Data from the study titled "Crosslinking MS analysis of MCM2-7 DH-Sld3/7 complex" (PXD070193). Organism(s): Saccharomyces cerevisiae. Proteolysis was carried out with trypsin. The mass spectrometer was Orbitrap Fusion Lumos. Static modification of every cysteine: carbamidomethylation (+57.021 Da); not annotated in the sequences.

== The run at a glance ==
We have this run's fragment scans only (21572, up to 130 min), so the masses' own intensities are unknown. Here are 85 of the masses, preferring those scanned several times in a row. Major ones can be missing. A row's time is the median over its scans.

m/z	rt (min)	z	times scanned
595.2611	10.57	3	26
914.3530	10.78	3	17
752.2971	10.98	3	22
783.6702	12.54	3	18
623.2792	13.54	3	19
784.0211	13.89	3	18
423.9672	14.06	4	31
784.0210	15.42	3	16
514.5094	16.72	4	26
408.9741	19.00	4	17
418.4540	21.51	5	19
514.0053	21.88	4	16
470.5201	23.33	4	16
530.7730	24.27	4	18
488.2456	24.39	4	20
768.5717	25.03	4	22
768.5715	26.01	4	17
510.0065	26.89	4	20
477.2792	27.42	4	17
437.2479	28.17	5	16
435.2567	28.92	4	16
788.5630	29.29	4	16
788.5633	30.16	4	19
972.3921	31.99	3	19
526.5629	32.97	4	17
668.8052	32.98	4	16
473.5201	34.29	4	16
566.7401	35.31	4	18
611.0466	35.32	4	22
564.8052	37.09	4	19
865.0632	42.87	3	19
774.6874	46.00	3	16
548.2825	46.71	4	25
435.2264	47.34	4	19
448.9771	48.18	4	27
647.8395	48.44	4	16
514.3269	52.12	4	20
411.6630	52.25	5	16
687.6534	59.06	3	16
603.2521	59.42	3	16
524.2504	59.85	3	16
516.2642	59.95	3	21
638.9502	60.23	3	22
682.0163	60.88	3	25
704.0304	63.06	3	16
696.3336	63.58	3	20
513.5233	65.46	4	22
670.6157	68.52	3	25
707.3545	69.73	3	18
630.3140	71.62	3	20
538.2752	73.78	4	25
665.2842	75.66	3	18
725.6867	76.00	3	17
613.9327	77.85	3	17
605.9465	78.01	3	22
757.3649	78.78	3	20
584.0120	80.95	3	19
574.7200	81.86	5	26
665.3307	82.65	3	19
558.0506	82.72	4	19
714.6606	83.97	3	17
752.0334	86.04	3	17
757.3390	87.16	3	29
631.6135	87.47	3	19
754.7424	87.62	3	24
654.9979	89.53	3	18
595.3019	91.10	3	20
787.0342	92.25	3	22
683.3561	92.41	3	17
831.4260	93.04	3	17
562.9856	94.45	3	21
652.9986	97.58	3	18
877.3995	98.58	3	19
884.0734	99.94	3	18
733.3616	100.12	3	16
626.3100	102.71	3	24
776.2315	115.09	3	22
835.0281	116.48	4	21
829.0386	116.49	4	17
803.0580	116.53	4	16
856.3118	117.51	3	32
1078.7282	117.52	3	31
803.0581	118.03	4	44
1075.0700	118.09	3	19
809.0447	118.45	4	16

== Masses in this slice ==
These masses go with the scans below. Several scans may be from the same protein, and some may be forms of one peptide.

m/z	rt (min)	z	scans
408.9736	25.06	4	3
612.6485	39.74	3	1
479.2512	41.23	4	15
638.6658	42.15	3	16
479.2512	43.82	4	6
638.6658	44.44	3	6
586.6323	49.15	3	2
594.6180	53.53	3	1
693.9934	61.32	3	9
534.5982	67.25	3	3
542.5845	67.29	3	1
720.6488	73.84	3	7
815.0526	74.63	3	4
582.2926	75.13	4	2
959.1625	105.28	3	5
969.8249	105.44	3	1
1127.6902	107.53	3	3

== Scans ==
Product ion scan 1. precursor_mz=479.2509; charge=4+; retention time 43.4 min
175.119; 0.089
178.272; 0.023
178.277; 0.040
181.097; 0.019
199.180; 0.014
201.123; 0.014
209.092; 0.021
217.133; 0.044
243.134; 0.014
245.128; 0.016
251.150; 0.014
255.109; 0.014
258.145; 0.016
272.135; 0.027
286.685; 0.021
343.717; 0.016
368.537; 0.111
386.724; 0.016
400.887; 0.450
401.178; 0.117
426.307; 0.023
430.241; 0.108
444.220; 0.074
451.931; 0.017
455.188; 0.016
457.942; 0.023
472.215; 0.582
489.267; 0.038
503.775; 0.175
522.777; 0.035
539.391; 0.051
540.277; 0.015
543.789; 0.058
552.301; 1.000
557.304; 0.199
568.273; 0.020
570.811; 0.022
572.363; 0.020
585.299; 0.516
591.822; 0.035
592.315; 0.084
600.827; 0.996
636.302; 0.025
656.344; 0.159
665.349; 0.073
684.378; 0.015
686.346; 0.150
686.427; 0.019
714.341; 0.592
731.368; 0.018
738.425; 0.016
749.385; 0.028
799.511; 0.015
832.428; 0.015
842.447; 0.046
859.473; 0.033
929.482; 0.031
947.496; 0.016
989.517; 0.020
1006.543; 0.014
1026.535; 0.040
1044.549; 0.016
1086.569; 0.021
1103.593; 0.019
Peptide: RDEAIEPPFSAEQLRR
Confidence: firm
From: DNA replication licensing factor MCM6 (MCM6, P53091)
Annotation: 175.12 -> y1, 217.13 -> internal PF-CO, 243.13 -> internal IE, 245.13 -> internal PF, 255.11 -> b2-NH3, 272.14 -> b2, 286.69 -> y4²⁺, 368.54 -> y9³⁺, 386.72 -> y6²⁺, 400.89 -> y10³⁺, 401.18 -> b3, 430.24 -> y7²⁺, 444.22 -> a4, 455.19 -> b4-NH3, 472.22 -> b4, 503.78 -> y8²⁺, 543.79 -> y9-NH3²⁺, 552.30 -> y9²⁺, 557.30 -> a5, 568.27 -> b5-NH3, 572.36 -> y4, 585.30 -> b5, 591.82 -> y10-H2O²⁺, 592.32 -> y10-NH3²⁺, 600.83 -> y10²⁺, 656.34 -> y11-H2O²⁺, 665.35 -> y11²⁺, 684.38 -> y5-NH3, 686.35 -> a6, 714.34 -> b6, 842.45 -> y7-NH3, 859.47 -> y7, 989.52 -> y8-NH3, 1006.54 -> y8, 1086.57 -> y9-NH3, 1103.59 -> y9

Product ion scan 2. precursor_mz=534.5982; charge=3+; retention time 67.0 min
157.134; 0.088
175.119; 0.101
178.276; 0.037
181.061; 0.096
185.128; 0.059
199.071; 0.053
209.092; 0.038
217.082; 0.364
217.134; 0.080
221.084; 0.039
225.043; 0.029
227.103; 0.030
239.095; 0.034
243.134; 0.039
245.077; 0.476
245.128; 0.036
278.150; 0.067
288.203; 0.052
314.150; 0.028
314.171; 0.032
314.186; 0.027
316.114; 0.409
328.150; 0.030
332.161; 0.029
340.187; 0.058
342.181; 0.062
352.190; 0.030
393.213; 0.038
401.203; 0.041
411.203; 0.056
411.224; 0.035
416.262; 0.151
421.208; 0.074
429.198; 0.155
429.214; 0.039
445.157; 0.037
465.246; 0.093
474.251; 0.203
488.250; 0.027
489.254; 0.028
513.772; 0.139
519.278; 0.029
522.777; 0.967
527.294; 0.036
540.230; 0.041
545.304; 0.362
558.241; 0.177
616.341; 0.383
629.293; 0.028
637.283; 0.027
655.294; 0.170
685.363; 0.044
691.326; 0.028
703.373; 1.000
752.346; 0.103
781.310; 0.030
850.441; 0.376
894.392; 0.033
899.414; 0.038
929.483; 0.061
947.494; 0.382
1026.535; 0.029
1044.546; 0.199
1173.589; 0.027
Peptide: DEAIEPPFSAEQLR
Confidence: firm
From: DNA replication licensing factor MCM6 (MCM6, P53091)
Annotation: 157.13 -> internal AI-CO, 175.12 -> y1, 185.13 -> internal AI, 209.09 -> internal EP-H2O, 217.08 -> a2, 217.13 -> internal PF-CO, 227.10 -> internal EP, 243.13 -> internal IE, 245.08 -> b2, 245.13 -> internal PF, 288.20 -> y2, 314.15 -> internal PFS-H2O, 314.17 -> internal EAI, 316.11 -> b3, 332.16 -> internal PFS, 340.19 -> internal IEP, 342.18 -> internal PPF, 352.19 -> y6²⁺, 401.20 -> a4, 411.22 -> internal AIEP, 416.26 -> y3, 429.20 -> b4, 429.21 -> internal PPFS, 465.25 -> y8-H2O²⁺, 474.25 -> y8²⁺, 513.77 -> y9-H2O²⁺, 522.78 -> y9²⁺, 527.29 -> y4-H2O, 540.23 -> b5-H2O, 545.30 -> y4, 558.24 -> b5, 616.34 -> y5, 629.29 -> internal PPFSAE, 637.28 -> b6-H2O, 655.29 -> b6, 685.36 -> y6-H2O, 703.37 -> y6, 752.35 -> b7, 850.44 -> y7, 899.41 -> b8, 929.48 -> y8-H2O, 947.49 -> y8, 1026.54 -> y9-H2O, 1044.55 -> y9, 1173.59 -> y10

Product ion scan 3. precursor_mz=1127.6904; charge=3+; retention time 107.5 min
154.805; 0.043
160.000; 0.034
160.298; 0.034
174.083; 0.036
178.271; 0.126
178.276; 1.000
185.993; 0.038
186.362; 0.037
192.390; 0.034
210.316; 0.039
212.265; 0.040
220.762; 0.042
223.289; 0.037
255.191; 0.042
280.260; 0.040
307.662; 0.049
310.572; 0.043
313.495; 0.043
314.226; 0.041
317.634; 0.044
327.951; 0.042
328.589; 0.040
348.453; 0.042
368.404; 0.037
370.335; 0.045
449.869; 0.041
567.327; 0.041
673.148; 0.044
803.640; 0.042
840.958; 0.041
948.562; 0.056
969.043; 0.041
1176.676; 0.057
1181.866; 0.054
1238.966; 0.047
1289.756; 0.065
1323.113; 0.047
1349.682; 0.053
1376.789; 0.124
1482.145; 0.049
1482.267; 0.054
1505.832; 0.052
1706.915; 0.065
Peptide: none found

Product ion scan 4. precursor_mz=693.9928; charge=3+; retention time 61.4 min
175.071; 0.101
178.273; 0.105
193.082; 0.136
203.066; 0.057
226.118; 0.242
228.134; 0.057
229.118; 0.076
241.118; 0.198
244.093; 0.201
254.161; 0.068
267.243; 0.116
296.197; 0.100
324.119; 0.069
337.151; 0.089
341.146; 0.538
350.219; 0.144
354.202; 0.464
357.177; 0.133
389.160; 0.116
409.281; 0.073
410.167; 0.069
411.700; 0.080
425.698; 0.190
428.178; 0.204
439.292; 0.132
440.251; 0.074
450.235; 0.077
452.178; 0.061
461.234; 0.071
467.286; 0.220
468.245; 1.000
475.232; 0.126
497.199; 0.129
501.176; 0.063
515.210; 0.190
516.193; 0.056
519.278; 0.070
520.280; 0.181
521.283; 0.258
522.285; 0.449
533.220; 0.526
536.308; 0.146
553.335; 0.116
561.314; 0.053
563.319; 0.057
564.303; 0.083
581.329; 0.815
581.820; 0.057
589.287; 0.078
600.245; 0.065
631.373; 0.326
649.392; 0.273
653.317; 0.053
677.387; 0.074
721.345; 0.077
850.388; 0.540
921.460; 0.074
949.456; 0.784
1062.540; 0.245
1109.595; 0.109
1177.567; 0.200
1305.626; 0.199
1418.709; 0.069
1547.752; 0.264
Peptide: VIHPNCEVLDQLEPQDSS
Confidence: firm
From: DNA replication licensing factor MCM6 (MCM6, P53091)
Annotation: 175.07 -> y2-H2O, 193.08 -> y2, 341.15 -> internal PQD, 350.22 -> b3, 357.18 -> internal LDQ, 425.70 -> b7²⁺, 428.18 -> internal PQDS, 468.25 -> internal QLEP, 475.23 -> b8²⁺, 501.18 -> internal PNCE, 515.21 -> y5-H2O, 516.19 -> y5-NH3, 533.22 -> y5, 561.31 -> b5, 589.29 -> b10²⁺, 600.25 -> internal PNCEV, 653.32 -> b11²⁺, 721.35 -> b6, 850.39 -> b7, 921.46 -> a8, 949.46 -> b8, 1062.54 -> b9, 1177.57 -> b10, 1305.63 -> b11, 1418.71 -> b12, 1547.75 -> b13

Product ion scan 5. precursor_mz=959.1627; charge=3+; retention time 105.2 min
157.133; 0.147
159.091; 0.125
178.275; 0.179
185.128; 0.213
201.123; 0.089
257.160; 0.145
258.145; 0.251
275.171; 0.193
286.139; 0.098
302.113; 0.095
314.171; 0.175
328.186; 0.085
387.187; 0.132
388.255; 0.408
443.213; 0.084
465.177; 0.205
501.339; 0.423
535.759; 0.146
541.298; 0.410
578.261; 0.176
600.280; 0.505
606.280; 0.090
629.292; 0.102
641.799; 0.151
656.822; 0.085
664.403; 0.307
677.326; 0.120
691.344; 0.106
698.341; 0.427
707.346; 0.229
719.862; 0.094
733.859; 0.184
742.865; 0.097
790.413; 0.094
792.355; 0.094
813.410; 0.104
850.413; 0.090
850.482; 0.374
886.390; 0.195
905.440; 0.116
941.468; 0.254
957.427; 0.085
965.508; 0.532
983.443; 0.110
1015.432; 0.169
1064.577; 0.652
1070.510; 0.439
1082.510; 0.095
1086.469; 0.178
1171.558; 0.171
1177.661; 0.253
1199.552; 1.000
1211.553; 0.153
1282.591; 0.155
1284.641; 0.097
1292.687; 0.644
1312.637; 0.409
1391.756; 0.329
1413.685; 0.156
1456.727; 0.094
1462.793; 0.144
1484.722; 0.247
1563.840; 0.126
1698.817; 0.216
Peptide: IAEVDREGAEELTAVDIVDWYLLQK
Confidence: firm
From: DNA replication licensing factor MCM6 (MCM6, P53091)
Annotation: 157.13 -> a2, 159.09 -> Imm-W, 185.13 -> b2, 257.16 -> y2-H2O, 258.15 -> y2-NH3, 275.17 -> y2, 286.14 -> internal AVD, 302.11 -> internal DW, 314.17 -> b3, 328.19 -> internal VDI, 387.19 -> internal TAVD, 388.26 -> y3, 443.21 -> internal AEEL, 465.18 -> internal DWY, 501.34 -> y4, 535.76 -> b10²⁺, 578.26 -> internal DWYL, 600.28 -> b11²⁺, 656.82 -> b12²⁺, 664.40 -> y5, 698.34 -> b13-H2O²⁺, 707.35 -> b13²⁺, 733.86 -> b14-H2O²⁺, 742.87 -> b14²⁺, 813.41 -> b7, 850.48 -> y6, 941.47 -> b9, 965.51 -> y7, 1064.58 -> y8, 1070.51 -> b10, 1171.56 -> a11, 1177.66 -> y9, 1199.55 -> b11, 1284.64 -> a12, 1292.69 -> y10, 1312.64 -> b12, 1391.76 -> y11, 1413.69 -> b13, 1456.73 -> a14, 1462.79 -> y12, 1484.72 -> b14, 1563.84 -> y13, 1698.82 -> b16

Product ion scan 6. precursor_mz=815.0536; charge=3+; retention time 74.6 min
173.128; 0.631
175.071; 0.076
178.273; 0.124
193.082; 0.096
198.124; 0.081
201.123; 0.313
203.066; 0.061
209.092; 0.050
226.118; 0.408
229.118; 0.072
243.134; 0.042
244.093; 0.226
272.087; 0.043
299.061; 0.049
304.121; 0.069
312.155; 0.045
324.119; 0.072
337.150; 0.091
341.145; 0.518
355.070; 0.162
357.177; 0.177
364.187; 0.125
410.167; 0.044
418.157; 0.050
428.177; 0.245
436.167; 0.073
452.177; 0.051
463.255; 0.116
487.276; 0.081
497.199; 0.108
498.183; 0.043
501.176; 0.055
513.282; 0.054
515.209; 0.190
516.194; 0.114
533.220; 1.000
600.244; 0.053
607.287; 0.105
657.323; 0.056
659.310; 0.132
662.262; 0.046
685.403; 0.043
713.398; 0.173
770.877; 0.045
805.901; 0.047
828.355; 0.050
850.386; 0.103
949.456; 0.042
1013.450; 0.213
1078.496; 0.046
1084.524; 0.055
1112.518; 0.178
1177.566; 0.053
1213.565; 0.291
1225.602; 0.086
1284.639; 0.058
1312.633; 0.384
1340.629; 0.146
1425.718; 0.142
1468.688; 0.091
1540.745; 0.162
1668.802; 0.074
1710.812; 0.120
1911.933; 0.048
Against scan 4, this peptide measures about 363.18 Da heavier. Shared peaks include scan 4's y2 and y5. Moved by the same mass, divided by the ion's charge: scan 4's b3 to 713.40 (b6 here), b6 to 1084.52 (b9 here), b7 to 1213.57 (b10 here), b7²⁺ to 607.29 (b10²⁺ here), b8 to 1312.63 (b11 here).
Peptide: TVYVIHPNCEVLDQLEPQDSS
Confidence: firm
From: DNA replication licensing factor MCM6 (MCM6, P53091)
Annotation: 173.13 -> a2, 175.07 -> y2-H2O, 193.08 -> y2, 198.12 -> internal PQ-CO, 201.12 -> b2, 203.07 -> internal DS, 226.12 -> internal PQ, 229.12 -> internal EV, 243.13 -> internal LE, 244.09 -> internal DQ, 341.15 -> internal PQD, 357.18 -> internal LDQ, 364.19 -> b3, 418.16 -> y4-H2O, 428.18 -> internal PQDS, 436.17 -> y4, 463.26 -> b4, 501.18 -> internal PNCE, 513.28 -> internal YVIH, 515.21 -> y5-H2O, 516.19 -> y5-NH3, 533.22 -> y5, 600.24 -> internal PNCEV, 607.29 -> b10²⁺, 662.26 -> y6, 685.40 -> a6, 713.40 -> b6, 770.88 -> b13²⁺, 1084.52 -> b9, 1213.57 -> b10, 1284.64 -> a11, 1312.63 -> b11, 1425.72 -> b12, 1540.75 -> b13, 1668.80 -> b14

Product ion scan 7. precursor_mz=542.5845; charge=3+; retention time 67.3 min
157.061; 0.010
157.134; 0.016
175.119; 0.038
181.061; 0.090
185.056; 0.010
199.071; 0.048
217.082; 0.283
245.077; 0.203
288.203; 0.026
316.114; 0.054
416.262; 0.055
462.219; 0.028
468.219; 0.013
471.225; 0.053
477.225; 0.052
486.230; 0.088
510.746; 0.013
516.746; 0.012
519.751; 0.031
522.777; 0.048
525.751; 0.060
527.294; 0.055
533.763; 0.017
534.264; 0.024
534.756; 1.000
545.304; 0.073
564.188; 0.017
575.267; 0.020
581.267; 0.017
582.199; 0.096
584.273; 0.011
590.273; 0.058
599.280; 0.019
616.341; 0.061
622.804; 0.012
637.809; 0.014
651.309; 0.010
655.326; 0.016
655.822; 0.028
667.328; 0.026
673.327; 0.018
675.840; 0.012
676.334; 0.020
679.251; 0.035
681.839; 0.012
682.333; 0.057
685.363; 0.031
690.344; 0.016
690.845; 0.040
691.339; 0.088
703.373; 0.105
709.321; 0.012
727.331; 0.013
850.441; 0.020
Compared with scan 2, this peptide measures about 23.96 Da heavier. Recurring here: that scan's y1, y2, y3, y4, y5, y6, y7 and y9²⁺. Moved by the same mass: that scan's b5 to 582.20, b6 to 679.25.
Peptide: DEAIEPPFSAEQLR with an aluminium ion in place of three protons (+23.958 Da) (unlocalised)
Confidence: good
From: DNA replication licensing factor MCM6 (MCM6, P53091)
Annotation: 175.12 -> y1, 217.08 -> a2, 245.08 -> b2, 288.20 -> y2, 316.11 -> b3, 416.26 -> y3, 522.78 -> y9²⁺, 527.29 -> y4-H2O, 545.30 -> y4, 564.19 -> b5-H2O, 582.20 -> b5, 590.27 -> y10-H2O²⁺, 599.28 -> y10²⁺, 616.34 -> y5, 655.82 -> y11²⁺, 679.25 -> b6, 682.33 -> y12-H2O²⁺, 685.36 -> y6-H2O, 691.34 -> y12²⁺, 703.37 -> y6, 850.44 -> y7

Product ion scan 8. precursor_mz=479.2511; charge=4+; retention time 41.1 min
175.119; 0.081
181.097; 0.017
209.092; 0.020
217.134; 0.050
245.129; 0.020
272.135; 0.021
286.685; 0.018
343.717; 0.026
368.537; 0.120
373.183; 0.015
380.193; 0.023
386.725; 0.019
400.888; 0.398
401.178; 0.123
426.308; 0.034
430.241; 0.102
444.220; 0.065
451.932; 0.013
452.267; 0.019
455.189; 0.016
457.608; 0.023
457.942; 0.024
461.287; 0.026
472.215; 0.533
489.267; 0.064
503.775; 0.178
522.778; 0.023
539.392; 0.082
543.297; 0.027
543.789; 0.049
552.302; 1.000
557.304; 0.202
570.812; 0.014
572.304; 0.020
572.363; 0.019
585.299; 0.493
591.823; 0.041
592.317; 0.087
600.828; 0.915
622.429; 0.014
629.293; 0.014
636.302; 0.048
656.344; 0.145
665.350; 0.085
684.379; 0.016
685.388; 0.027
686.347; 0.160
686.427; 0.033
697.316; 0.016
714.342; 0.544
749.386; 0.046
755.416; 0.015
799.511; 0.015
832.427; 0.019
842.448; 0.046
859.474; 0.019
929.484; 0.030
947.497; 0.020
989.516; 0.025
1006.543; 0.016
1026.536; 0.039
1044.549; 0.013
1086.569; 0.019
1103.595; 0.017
The same precursor as scan 1, but 2 min earlier. Shared peaks include scan 1's y8, y8²⁺, y9, y9²⁺, y9³⁺, y10²⁺, y10³⁺ and y11²⁺.
Peptide: RDEAIEPPFSAEQLRR
Confidence: firm
From: DNA replication licensing factor MCM6 (MCM6, P53091)
Annotation: 175.12 -> y1, 217.13 -> internal PF-CO, 245.13 -> internal PF, 272.14 -> b2, 286.69 -> y4²⁺, 368.54 -> y9³⁺, 373.18 -> a3, 386.73 -> y6²⁺, 400.89 -> y10³⁺, 401.18 -> b3, 430.24 -> y7²⁺, 444.22 -> a4, 455.19 -> b4-NH3, 472.22 -> b4, 503.78 -> y8²⁺, 543.30 -> y9-H2O²⁺, 543.79 -> y9-NH3²⁺, 552.30 -> y9²⁺, 557.30 -> a5, 572.36 -> y4, 585.30 -> b5, 591.82 -> y10-H2O²⁺, 592.32 -> y10-NH3²⁺, 600.83 -> y10²⁺, 629.29 -> internal PPFSAE, 656.34 -> y11-H2O²⁺, 665.35 -> y11²⁺, 684.38 -> y5-NH3, 686.35 -> a6, 697.32 -> b6-NH3, 714.34 -> b6, 755.42 -> y6-NH3, 842.45 -> y7-NH3, 859.47 -> y7, 989.52 -> y8-NH3, 1006.54 -> y8, 1086.57 -> y9-NH3, 1103.60 -> y9

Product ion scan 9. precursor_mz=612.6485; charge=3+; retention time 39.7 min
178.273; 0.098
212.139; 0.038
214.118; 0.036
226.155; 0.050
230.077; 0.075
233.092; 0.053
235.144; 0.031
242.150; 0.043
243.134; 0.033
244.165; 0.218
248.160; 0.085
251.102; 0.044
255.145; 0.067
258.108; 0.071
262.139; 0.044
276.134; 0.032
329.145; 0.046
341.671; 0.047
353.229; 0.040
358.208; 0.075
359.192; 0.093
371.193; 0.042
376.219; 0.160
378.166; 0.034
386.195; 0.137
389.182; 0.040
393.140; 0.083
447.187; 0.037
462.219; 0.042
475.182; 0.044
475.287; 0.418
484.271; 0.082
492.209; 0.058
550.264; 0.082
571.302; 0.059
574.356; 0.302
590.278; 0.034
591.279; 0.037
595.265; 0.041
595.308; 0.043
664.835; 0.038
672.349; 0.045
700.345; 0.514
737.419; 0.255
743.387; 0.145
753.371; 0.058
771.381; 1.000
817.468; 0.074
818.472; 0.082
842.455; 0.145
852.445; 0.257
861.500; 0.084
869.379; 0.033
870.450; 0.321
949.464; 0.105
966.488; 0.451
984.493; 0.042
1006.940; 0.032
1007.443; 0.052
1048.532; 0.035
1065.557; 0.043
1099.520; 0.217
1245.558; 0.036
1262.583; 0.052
Peptide: none found

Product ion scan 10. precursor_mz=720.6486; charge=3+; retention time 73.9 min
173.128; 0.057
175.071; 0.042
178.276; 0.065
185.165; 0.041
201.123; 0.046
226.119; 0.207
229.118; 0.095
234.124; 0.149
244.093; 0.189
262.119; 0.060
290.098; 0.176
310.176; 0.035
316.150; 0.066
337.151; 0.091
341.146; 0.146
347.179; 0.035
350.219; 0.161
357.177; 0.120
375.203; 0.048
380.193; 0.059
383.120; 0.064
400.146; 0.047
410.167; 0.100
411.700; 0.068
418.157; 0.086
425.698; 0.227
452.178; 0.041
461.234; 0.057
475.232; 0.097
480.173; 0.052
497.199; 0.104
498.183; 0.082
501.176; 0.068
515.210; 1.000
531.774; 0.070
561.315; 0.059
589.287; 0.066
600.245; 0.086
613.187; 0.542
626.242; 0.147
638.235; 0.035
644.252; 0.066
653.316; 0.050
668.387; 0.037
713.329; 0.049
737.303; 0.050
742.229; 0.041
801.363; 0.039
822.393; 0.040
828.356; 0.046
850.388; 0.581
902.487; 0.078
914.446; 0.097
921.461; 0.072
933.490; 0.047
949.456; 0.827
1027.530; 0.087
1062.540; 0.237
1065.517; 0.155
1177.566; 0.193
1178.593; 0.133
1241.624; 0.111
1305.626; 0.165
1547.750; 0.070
Compared with scan 4, this peptide measures about 79.97 Da heavier. Recurring here: scan 4's b8, b8²⁺, b9, b10, b10²⁺, b11, b11²⁺ and b13. Moved by the same mass: that scan's y5 to 613.19.
Peptide: VIHPNCEVLDQLEPQDS(ph)S
Confidence: tentative
Also possible: VIHPNCEVLDQLEPQDSS(ph), tentative
From: DNA replication licensing factor MCM6 (MCM6, P53091)
Annotation, taking the likeliest candidate: 175.07 -> y2-H3PO4, 185.17 -> a2, 201.12 -> internal EV-CO, 226.12 -> internal PQ, 229.12 -> internal EV, 244.09 -> internal DQ, 290.10 -> y3-H3PO4, 341.15 -> internal PQD, 350.22 -> b3, 357.18 -> internal LDQ, 418.16 -> y4-H3PO4, 425.70 -> b7²⁺, 475.23 -> b8²⁺, 501.18 -> internal PNCE, 515.21 -> y5-H3PO4, 531.77 -> b9²⁺, 561.32 -> b5, 589.29 -> b10²⁺, 600.25 -> internal PNCEV, 613.19 -> y5, 644.25 -> y6-H3PO4, 653.32 -> b11²⁺, 713.33 -> internal PNCEVL, 742.23 -> y6, 822.39 -> a7, 850.39 -> b7, 921.46 -> a8, 949.46 -> b8, 1062.54 -> b9, 1177.57 -> b10, 1305.63 -> b11, 1547.75 -> b13

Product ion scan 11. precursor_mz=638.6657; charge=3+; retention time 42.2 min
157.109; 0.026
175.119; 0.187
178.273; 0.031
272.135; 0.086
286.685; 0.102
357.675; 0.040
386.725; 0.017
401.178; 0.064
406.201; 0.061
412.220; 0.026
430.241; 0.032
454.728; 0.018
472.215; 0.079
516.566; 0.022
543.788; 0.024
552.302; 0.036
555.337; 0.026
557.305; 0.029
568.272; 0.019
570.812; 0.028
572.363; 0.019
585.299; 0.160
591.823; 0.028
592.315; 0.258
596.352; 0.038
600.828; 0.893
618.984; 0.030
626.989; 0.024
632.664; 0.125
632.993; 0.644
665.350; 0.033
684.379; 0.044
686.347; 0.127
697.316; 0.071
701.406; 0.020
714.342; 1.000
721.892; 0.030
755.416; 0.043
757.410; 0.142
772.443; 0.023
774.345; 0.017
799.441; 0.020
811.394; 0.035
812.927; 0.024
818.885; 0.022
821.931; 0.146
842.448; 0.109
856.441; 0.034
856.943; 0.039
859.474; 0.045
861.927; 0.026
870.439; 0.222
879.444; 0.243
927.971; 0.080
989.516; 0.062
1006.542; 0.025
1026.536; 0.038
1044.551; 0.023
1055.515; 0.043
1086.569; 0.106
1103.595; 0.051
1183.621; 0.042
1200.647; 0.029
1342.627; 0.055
Same neutral mass as scan 8, at another charge. The peaks in common include that scan's y6²⁺, y7, y7²⁺, y8, y9, y9²⁺, y10²⁺ and y11²⁺.
Peptide: RDEAIEPPFSAEQLRR
Confidence: firm
From: DNA replication licensing factor MCM6 (MCM6, P53091)
Annotation: 157.11 -> y1-H2O, 175.12 -> y1, 272.14 -> b2, 286.69 -> y4²⁺, 357.68 -> b6²⁺, 386.73 -> y6²⁺, 401.18 -> b3, 406.20 -> b7²⁺, 430.24 -> y7²⁺, 454.73 -> b8²⁺, 472.22 -> b4, 543.79 -> y9-NH3²⁺, 552.30 -> y9²⁺, 555.34 -> y4-NH3, 557.31 -> a5, 568.27 -> b5-NH3, 572.36 -> y4, 585.30 -> b5, 591.82 -> y10-H2O²⁺, 592.32 -> y10-NH3²⁺, 600.83 -> y10²⁺, 632.66 -> p-H2O³⁺, 632.99 -> p-NH3³⁺, 665.35 -> y11²⁺, 684.38 -> y5-NH3, 686.35 -> a6, 697.32 -> b6-NH3, 701.41 -> y5, 714.34 -> b6, 721.89 -> y12²⁺, 755.42 -> y6-NH3, 757.41 -> y13²⁺, 772.44 -> y6, 811.39 -> b7, 812.93 -> y14-H2O²⁺, 821.93 -> y14²⁺, 842.45 -> y7-NH3, 859.47 -> y7, 861.93 -> b15-NH3²⁺, 870.44 -> b15²⁺, 879.44 -> y15²⁺, 989.52 -> y8-NH3, 1006.54 -> y8, 1055.52 -> b9, 1086.57 -> y9-NH3, 1103.60 -> y9, 1183.62 -> y10-NH3, 1200.65 -> y10, 1342.63 -> b12

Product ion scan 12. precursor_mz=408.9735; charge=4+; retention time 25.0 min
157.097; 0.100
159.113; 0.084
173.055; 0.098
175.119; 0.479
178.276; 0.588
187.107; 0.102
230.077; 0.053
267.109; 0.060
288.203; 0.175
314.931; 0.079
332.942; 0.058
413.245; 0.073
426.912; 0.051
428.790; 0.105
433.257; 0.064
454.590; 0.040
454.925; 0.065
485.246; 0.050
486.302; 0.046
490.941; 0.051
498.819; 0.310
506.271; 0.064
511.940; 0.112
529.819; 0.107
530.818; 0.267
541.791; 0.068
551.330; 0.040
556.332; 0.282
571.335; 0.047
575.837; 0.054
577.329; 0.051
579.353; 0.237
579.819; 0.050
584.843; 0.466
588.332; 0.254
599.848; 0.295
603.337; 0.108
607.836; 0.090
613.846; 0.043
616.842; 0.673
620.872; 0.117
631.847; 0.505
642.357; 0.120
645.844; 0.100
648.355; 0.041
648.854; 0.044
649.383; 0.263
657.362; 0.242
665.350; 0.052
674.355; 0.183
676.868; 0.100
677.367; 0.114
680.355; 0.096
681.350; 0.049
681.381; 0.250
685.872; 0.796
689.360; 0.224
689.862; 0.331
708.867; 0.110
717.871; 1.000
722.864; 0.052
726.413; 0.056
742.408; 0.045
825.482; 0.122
Peptide: no confident match

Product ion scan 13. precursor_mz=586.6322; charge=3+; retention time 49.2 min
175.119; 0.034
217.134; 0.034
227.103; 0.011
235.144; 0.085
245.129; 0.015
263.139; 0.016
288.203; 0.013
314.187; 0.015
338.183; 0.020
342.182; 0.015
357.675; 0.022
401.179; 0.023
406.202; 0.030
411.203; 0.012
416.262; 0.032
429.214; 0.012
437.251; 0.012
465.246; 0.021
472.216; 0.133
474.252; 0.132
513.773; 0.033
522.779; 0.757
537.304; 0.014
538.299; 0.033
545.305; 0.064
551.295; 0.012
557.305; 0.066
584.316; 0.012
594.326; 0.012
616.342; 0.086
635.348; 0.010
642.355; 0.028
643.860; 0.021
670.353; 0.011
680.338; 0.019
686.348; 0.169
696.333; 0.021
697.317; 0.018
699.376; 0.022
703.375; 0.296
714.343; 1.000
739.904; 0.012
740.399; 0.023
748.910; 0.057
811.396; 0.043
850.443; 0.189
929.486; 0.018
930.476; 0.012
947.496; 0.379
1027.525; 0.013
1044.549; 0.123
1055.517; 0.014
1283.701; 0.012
Against scan 1, this peptide measures about 156.10 Da lighter. Recurring here: scan 1's b3, b4, b6 and y1. Moved by the same mass, divided by the ion's charge: that scan's y4 to 416.26 (y3 here), y7 to 703.38 (y6 here), y8 to 850.44 (y7 here), y9 to 947.50 (y8 here), y9²⁺ to 474.25 (y8²⁺ here).
Peptide: RDEAIEPPFSAEQLR
Confidence: firm
From: DNA replication licensing factor MCM6 (MCM6, P53091)
Annotation: 175.12 -> y1, 217.13 -> internal PF-CO, 227.10 -> internal EP, 245.13 -> internal PF, 288.20 -> y2, 342.18 -> internal PPF, 357.68 -> b6²⁺, 401.18 -> b3, 406.20 -> b7²⁺, 416.26 -> y3, 429.21 -> internal PPFS, 465.25 -> y8-H2O²⁺, 472.22 -> b4, 474.25 -> y8²⁺, 513.77 -> y9-H2O²⁺, 522.78 -> y9²⁺, 545.31 -> y4, 616.34 -> y5, 670.35 -> y12-H2O²⁺, 686.35 -> y6-NH3, 696.33 -> b6-H2O, 697.32 -> b6-NH3, 703.38 -> y6, 714.34 -> b6, 811.40 -> b7, 850.44 -> y7, 929.49 -> y8-H2O, 930.48 -> y8-NH3, 947.50 -> y8, 1027.53 -> y9-NH3, 1044.55 -> y9, 1055.52 -> b9

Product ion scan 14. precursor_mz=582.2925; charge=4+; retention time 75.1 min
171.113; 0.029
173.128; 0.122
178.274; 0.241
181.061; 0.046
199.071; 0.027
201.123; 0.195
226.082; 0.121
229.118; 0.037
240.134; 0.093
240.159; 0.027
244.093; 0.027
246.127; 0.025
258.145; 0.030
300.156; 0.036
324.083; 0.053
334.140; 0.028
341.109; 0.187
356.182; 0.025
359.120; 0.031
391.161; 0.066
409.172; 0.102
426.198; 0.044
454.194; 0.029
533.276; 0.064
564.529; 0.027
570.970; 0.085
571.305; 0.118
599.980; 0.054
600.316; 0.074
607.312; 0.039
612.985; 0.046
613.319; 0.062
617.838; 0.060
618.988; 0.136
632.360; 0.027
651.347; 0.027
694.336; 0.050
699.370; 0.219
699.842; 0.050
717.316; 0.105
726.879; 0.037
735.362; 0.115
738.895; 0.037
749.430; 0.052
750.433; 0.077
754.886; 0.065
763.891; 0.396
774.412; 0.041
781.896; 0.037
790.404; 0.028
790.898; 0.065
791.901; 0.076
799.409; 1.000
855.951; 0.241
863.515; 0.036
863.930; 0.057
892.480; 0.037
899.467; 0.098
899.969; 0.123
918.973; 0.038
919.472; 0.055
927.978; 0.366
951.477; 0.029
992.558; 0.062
Peptide: ENDLGSLAEYWEERRLAFK
Confidence: firm
From: DNA replication licensing factor MCM6 (MCM6, P53091)
Annotation: 171.11 -> internal LG, 173.13 -> internal SL-CO, 201.12 -> internal SL, 226.08 -> b2-H2O, 229.12 -> internal DL, 240.13 -> internal LGS-H2O, 244.09 -> b2, 258.15 -> internal LGS, 341.11 -> b3-H2O, 359.12 -> b3, 454.19 -> b4-H2O, 533.28 -> y12³⁺, 570.97 -> y13³⁺, 571.31 -> y13³⁺+i, 599.98 -> y14³⁺, 600.32 -> y14³⁺+i, 617.84 -> y9²⁺, 618.99 -> y15³⁺, 699.37 -> y10²⁺, 754.89 -> y11-H2O²⁺, 763.89 -> y11²⁺, 790.40 -> y12-H2O²⁺, 790.90 -> y12-NH3²⁺, 799.41 -> y12²⁺, 855.95 -> y13²⁺, 899.47 -> y14²⁺, 899.97 -> y14²⁺+i, 918.97 -> y15-H2O²⁺, 919.47 -> y15-NH3²⁺, 927.98 -> y15²⁺

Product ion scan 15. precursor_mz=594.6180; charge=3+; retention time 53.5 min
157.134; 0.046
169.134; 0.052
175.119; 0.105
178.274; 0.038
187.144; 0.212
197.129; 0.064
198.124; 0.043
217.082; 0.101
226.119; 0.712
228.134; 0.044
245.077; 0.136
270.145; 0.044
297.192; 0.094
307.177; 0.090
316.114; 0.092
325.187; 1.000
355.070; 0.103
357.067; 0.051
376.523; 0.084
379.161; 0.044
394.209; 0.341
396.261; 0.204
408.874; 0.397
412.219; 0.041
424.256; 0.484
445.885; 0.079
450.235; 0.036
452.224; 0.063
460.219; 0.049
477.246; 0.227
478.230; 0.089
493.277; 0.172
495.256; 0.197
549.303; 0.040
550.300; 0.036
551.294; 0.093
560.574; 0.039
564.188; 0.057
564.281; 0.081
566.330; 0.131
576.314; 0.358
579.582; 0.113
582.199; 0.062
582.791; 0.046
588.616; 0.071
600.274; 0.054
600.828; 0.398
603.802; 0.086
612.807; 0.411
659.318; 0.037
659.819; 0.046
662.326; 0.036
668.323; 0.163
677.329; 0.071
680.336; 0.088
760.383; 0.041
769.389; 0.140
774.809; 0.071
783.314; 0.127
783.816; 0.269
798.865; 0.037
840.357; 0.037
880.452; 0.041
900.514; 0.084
Peptide: DEAIEPPFSAEQLRR and an aluminium ion in place of three protons (+23.958 Da), position not fixed by the fragments
Confidence: tentative
From: DNA replication licensing factor MCM6 (MCM6, P53091), if the peptide is right
Annotation: 175.12 -> y1, 217.08 -> a2, 245.08 -> b2, 316.11 -> b3, 564.19 -> b5-H2O, 582.20 -> b5, 588.62 -> p-H2O³⁺, 600.83 -> y10²⁺, 668.32 -> y11-H2O²⁺, 677.33 -> y11²⁺, 760.38 -> y13-H2O²⁺, 769.39 -> y13²⁺

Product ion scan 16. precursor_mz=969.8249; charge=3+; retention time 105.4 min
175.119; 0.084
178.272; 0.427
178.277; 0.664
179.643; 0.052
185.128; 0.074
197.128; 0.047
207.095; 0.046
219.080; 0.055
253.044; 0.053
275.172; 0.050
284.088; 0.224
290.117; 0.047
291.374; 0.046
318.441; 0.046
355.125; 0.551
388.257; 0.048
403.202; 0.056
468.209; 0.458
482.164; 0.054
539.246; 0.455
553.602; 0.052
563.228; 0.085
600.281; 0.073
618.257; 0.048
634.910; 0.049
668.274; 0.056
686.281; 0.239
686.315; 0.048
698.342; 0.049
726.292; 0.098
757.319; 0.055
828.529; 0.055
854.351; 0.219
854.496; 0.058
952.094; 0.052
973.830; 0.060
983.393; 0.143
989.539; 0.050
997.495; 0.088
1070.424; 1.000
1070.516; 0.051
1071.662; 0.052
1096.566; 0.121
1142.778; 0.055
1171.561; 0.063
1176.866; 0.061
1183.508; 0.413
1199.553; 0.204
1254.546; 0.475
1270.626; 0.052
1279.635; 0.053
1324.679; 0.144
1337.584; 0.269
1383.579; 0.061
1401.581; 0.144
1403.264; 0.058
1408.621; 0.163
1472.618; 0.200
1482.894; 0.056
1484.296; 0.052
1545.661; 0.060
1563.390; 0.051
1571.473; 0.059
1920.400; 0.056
Peptide: IAEVDREGAEELTAVDIVDW(diox)YLLQK
Confidence: speculative
From: DNA replication licensing factor MCM6 (MCM6, P53091), if the peptide is right
Annotation: 185.13 -> b2, 275.17 -> y2, 388.26 -> y3, 600.28 -> b11²⁺, 698.34 -> b13-H2O²⁺, 997.50 -> y7, 1070.52 -> b10, 1096.57 -> y8, 1171.56 -> a11, 1199.55 -> b11, 1324.68 -> y10

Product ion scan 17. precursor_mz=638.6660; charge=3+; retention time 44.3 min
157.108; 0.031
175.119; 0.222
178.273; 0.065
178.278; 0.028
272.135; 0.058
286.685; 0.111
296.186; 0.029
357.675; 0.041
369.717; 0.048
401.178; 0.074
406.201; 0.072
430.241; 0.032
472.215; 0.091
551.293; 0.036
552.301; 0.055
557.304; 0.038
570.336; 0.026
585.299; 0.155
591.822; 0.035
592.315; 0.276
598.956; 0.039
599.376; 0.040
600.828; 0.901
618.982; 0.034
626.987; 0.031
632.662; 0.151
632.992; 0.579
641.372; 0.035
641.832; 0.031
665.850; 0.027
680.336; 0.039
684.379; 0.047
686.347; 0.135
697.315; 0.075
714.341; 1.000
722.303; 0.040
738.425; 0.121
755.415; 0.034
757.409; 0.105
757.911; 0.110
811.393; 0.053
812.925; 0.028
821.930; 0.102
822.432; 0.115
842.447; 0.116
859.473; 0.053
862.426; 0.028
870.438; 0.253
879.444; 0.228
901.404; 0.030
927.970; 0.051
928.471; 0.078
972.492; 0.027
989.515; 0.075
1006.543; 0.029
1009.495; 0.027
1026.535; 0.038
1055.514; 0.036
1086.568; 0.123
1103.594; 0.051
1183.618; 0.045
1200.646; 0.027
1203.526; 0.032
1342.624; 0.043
The same neutral mass as scan 8, in a different charge state, but 3 min later. Recurring here: scan 8's y1, y4²⁺, y7, y7²⁺, y8, y9, y9²⁺ and y10²⁺.
Peptide: RDEAIEPPFSAEQLRR
Confidence: firm
From: DNA replication licensing factor MCM6 (MCM6, P53091)
Annotation: 157.11 -> y1-H2O, 175.12 -> y1, 272.14 -> b2, 286.69 -> y4²⁺, 357.68 -> b6²⁺, 401.18 -> b3, 406.20 -> b7²⁺, 430.24 -> y7²⁺, 472.22 -> b4, 552.30 -> y9²⁺, 557.30 -> a5, 585.30 -> b5, 591.82 -> y10-H2O²⁺, 592.32 -> y10-NH3²⁺, 600.83 -> y10²⁺, 632.66 -> p-H2O³⁺, 632.99 -> p-NH3³⁺, 684.38 -> y5-NH3, 686.35 -> a6, 697.32 -> b6-NH3, 714.34 -> b6, 755.42 -> y6-NH3, 757.41 -> y13²⁺, 757.91 -> y13²⁺+i, 811.39 -> b7, 812.93 -> y14-H2O²⁺, 821.93 -> y14²⁺, 822.43 -> y14²⁺+i, 842.45 -> y7-NH3, 859.47 -> y7, 870.44 -> b15²⁺, 879.44 -> y15²⁺, 989.52 -> y8-NH3, 1006.54 -> y8, 1055.51 -> b9, 1086.57 -> y9-NH3, 1103.59 -> y9, 1183.62 -> y10-NH3, 1200.65 -> y10, 1342.62 -> b12

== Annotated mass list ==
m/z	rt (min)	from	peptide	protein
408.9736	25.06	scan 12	unassigned	-
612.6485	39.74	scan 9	unassigned	-
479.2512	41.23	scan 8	RDEAIEPPFSAEQLRR	MCM6
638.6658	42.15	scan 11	RDEAIEPPFSAEQLRR	MCM6
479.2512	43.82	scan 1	RDEAIEPPFSAEQLRR	MCM6
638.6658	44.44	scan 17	RDEAIEPPFSAEQLRR	MCM6
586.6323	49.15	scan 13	RDEAIEPPFSAEQLR	MCM6
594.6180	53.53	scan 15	DEAIEPPFSAEQLRR and an aluminium ion in place of three protons (+23.958 Da), position not fixed by the fragments (only a guess)	MCM6, if the peptide is right
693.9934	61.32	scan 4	VIHPNCEVLDQLEPQDSS	MCM6
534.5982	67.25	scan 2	DEAIEPPFSAEQLR	MCM6
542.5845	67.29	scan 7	DEAIEPPFSAEQLR, carrying an aluminium ion in place of three protons (+23.958 Da) at an undetermined site	MCM6
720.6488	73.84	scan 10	VIHPNCEVLDQLEPQDS(ph)S (site uncertain)	MCM6
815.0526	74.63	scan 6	TVYVIHPNCEVLDQLEPQDSS	MCM6
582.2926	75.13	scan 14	ENDLGSLAEYWEERRLAFK	MCM6
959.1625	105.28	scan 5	IAEVDREGAEELTAVDIVDWYLLQK	MCM6
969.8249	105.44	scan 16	IAEVDREGAEELTAVDIVDW(diox)YLLQK (only a guess)	MCM6, if the peptide is right
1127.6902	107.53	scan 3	unassigned	-

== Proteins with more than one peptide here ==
- Scans 1, 2, 4, 5, 6, 7, 8, 10, 11, 13, 14 and 17: 7 peptides of DNA replication licensing factor MCM6 (MCM6, P53091). These scans cover residues 738-753, 920-963 and 997-1017 of its 1017 residues. Scans 15 and 16 may belong here too.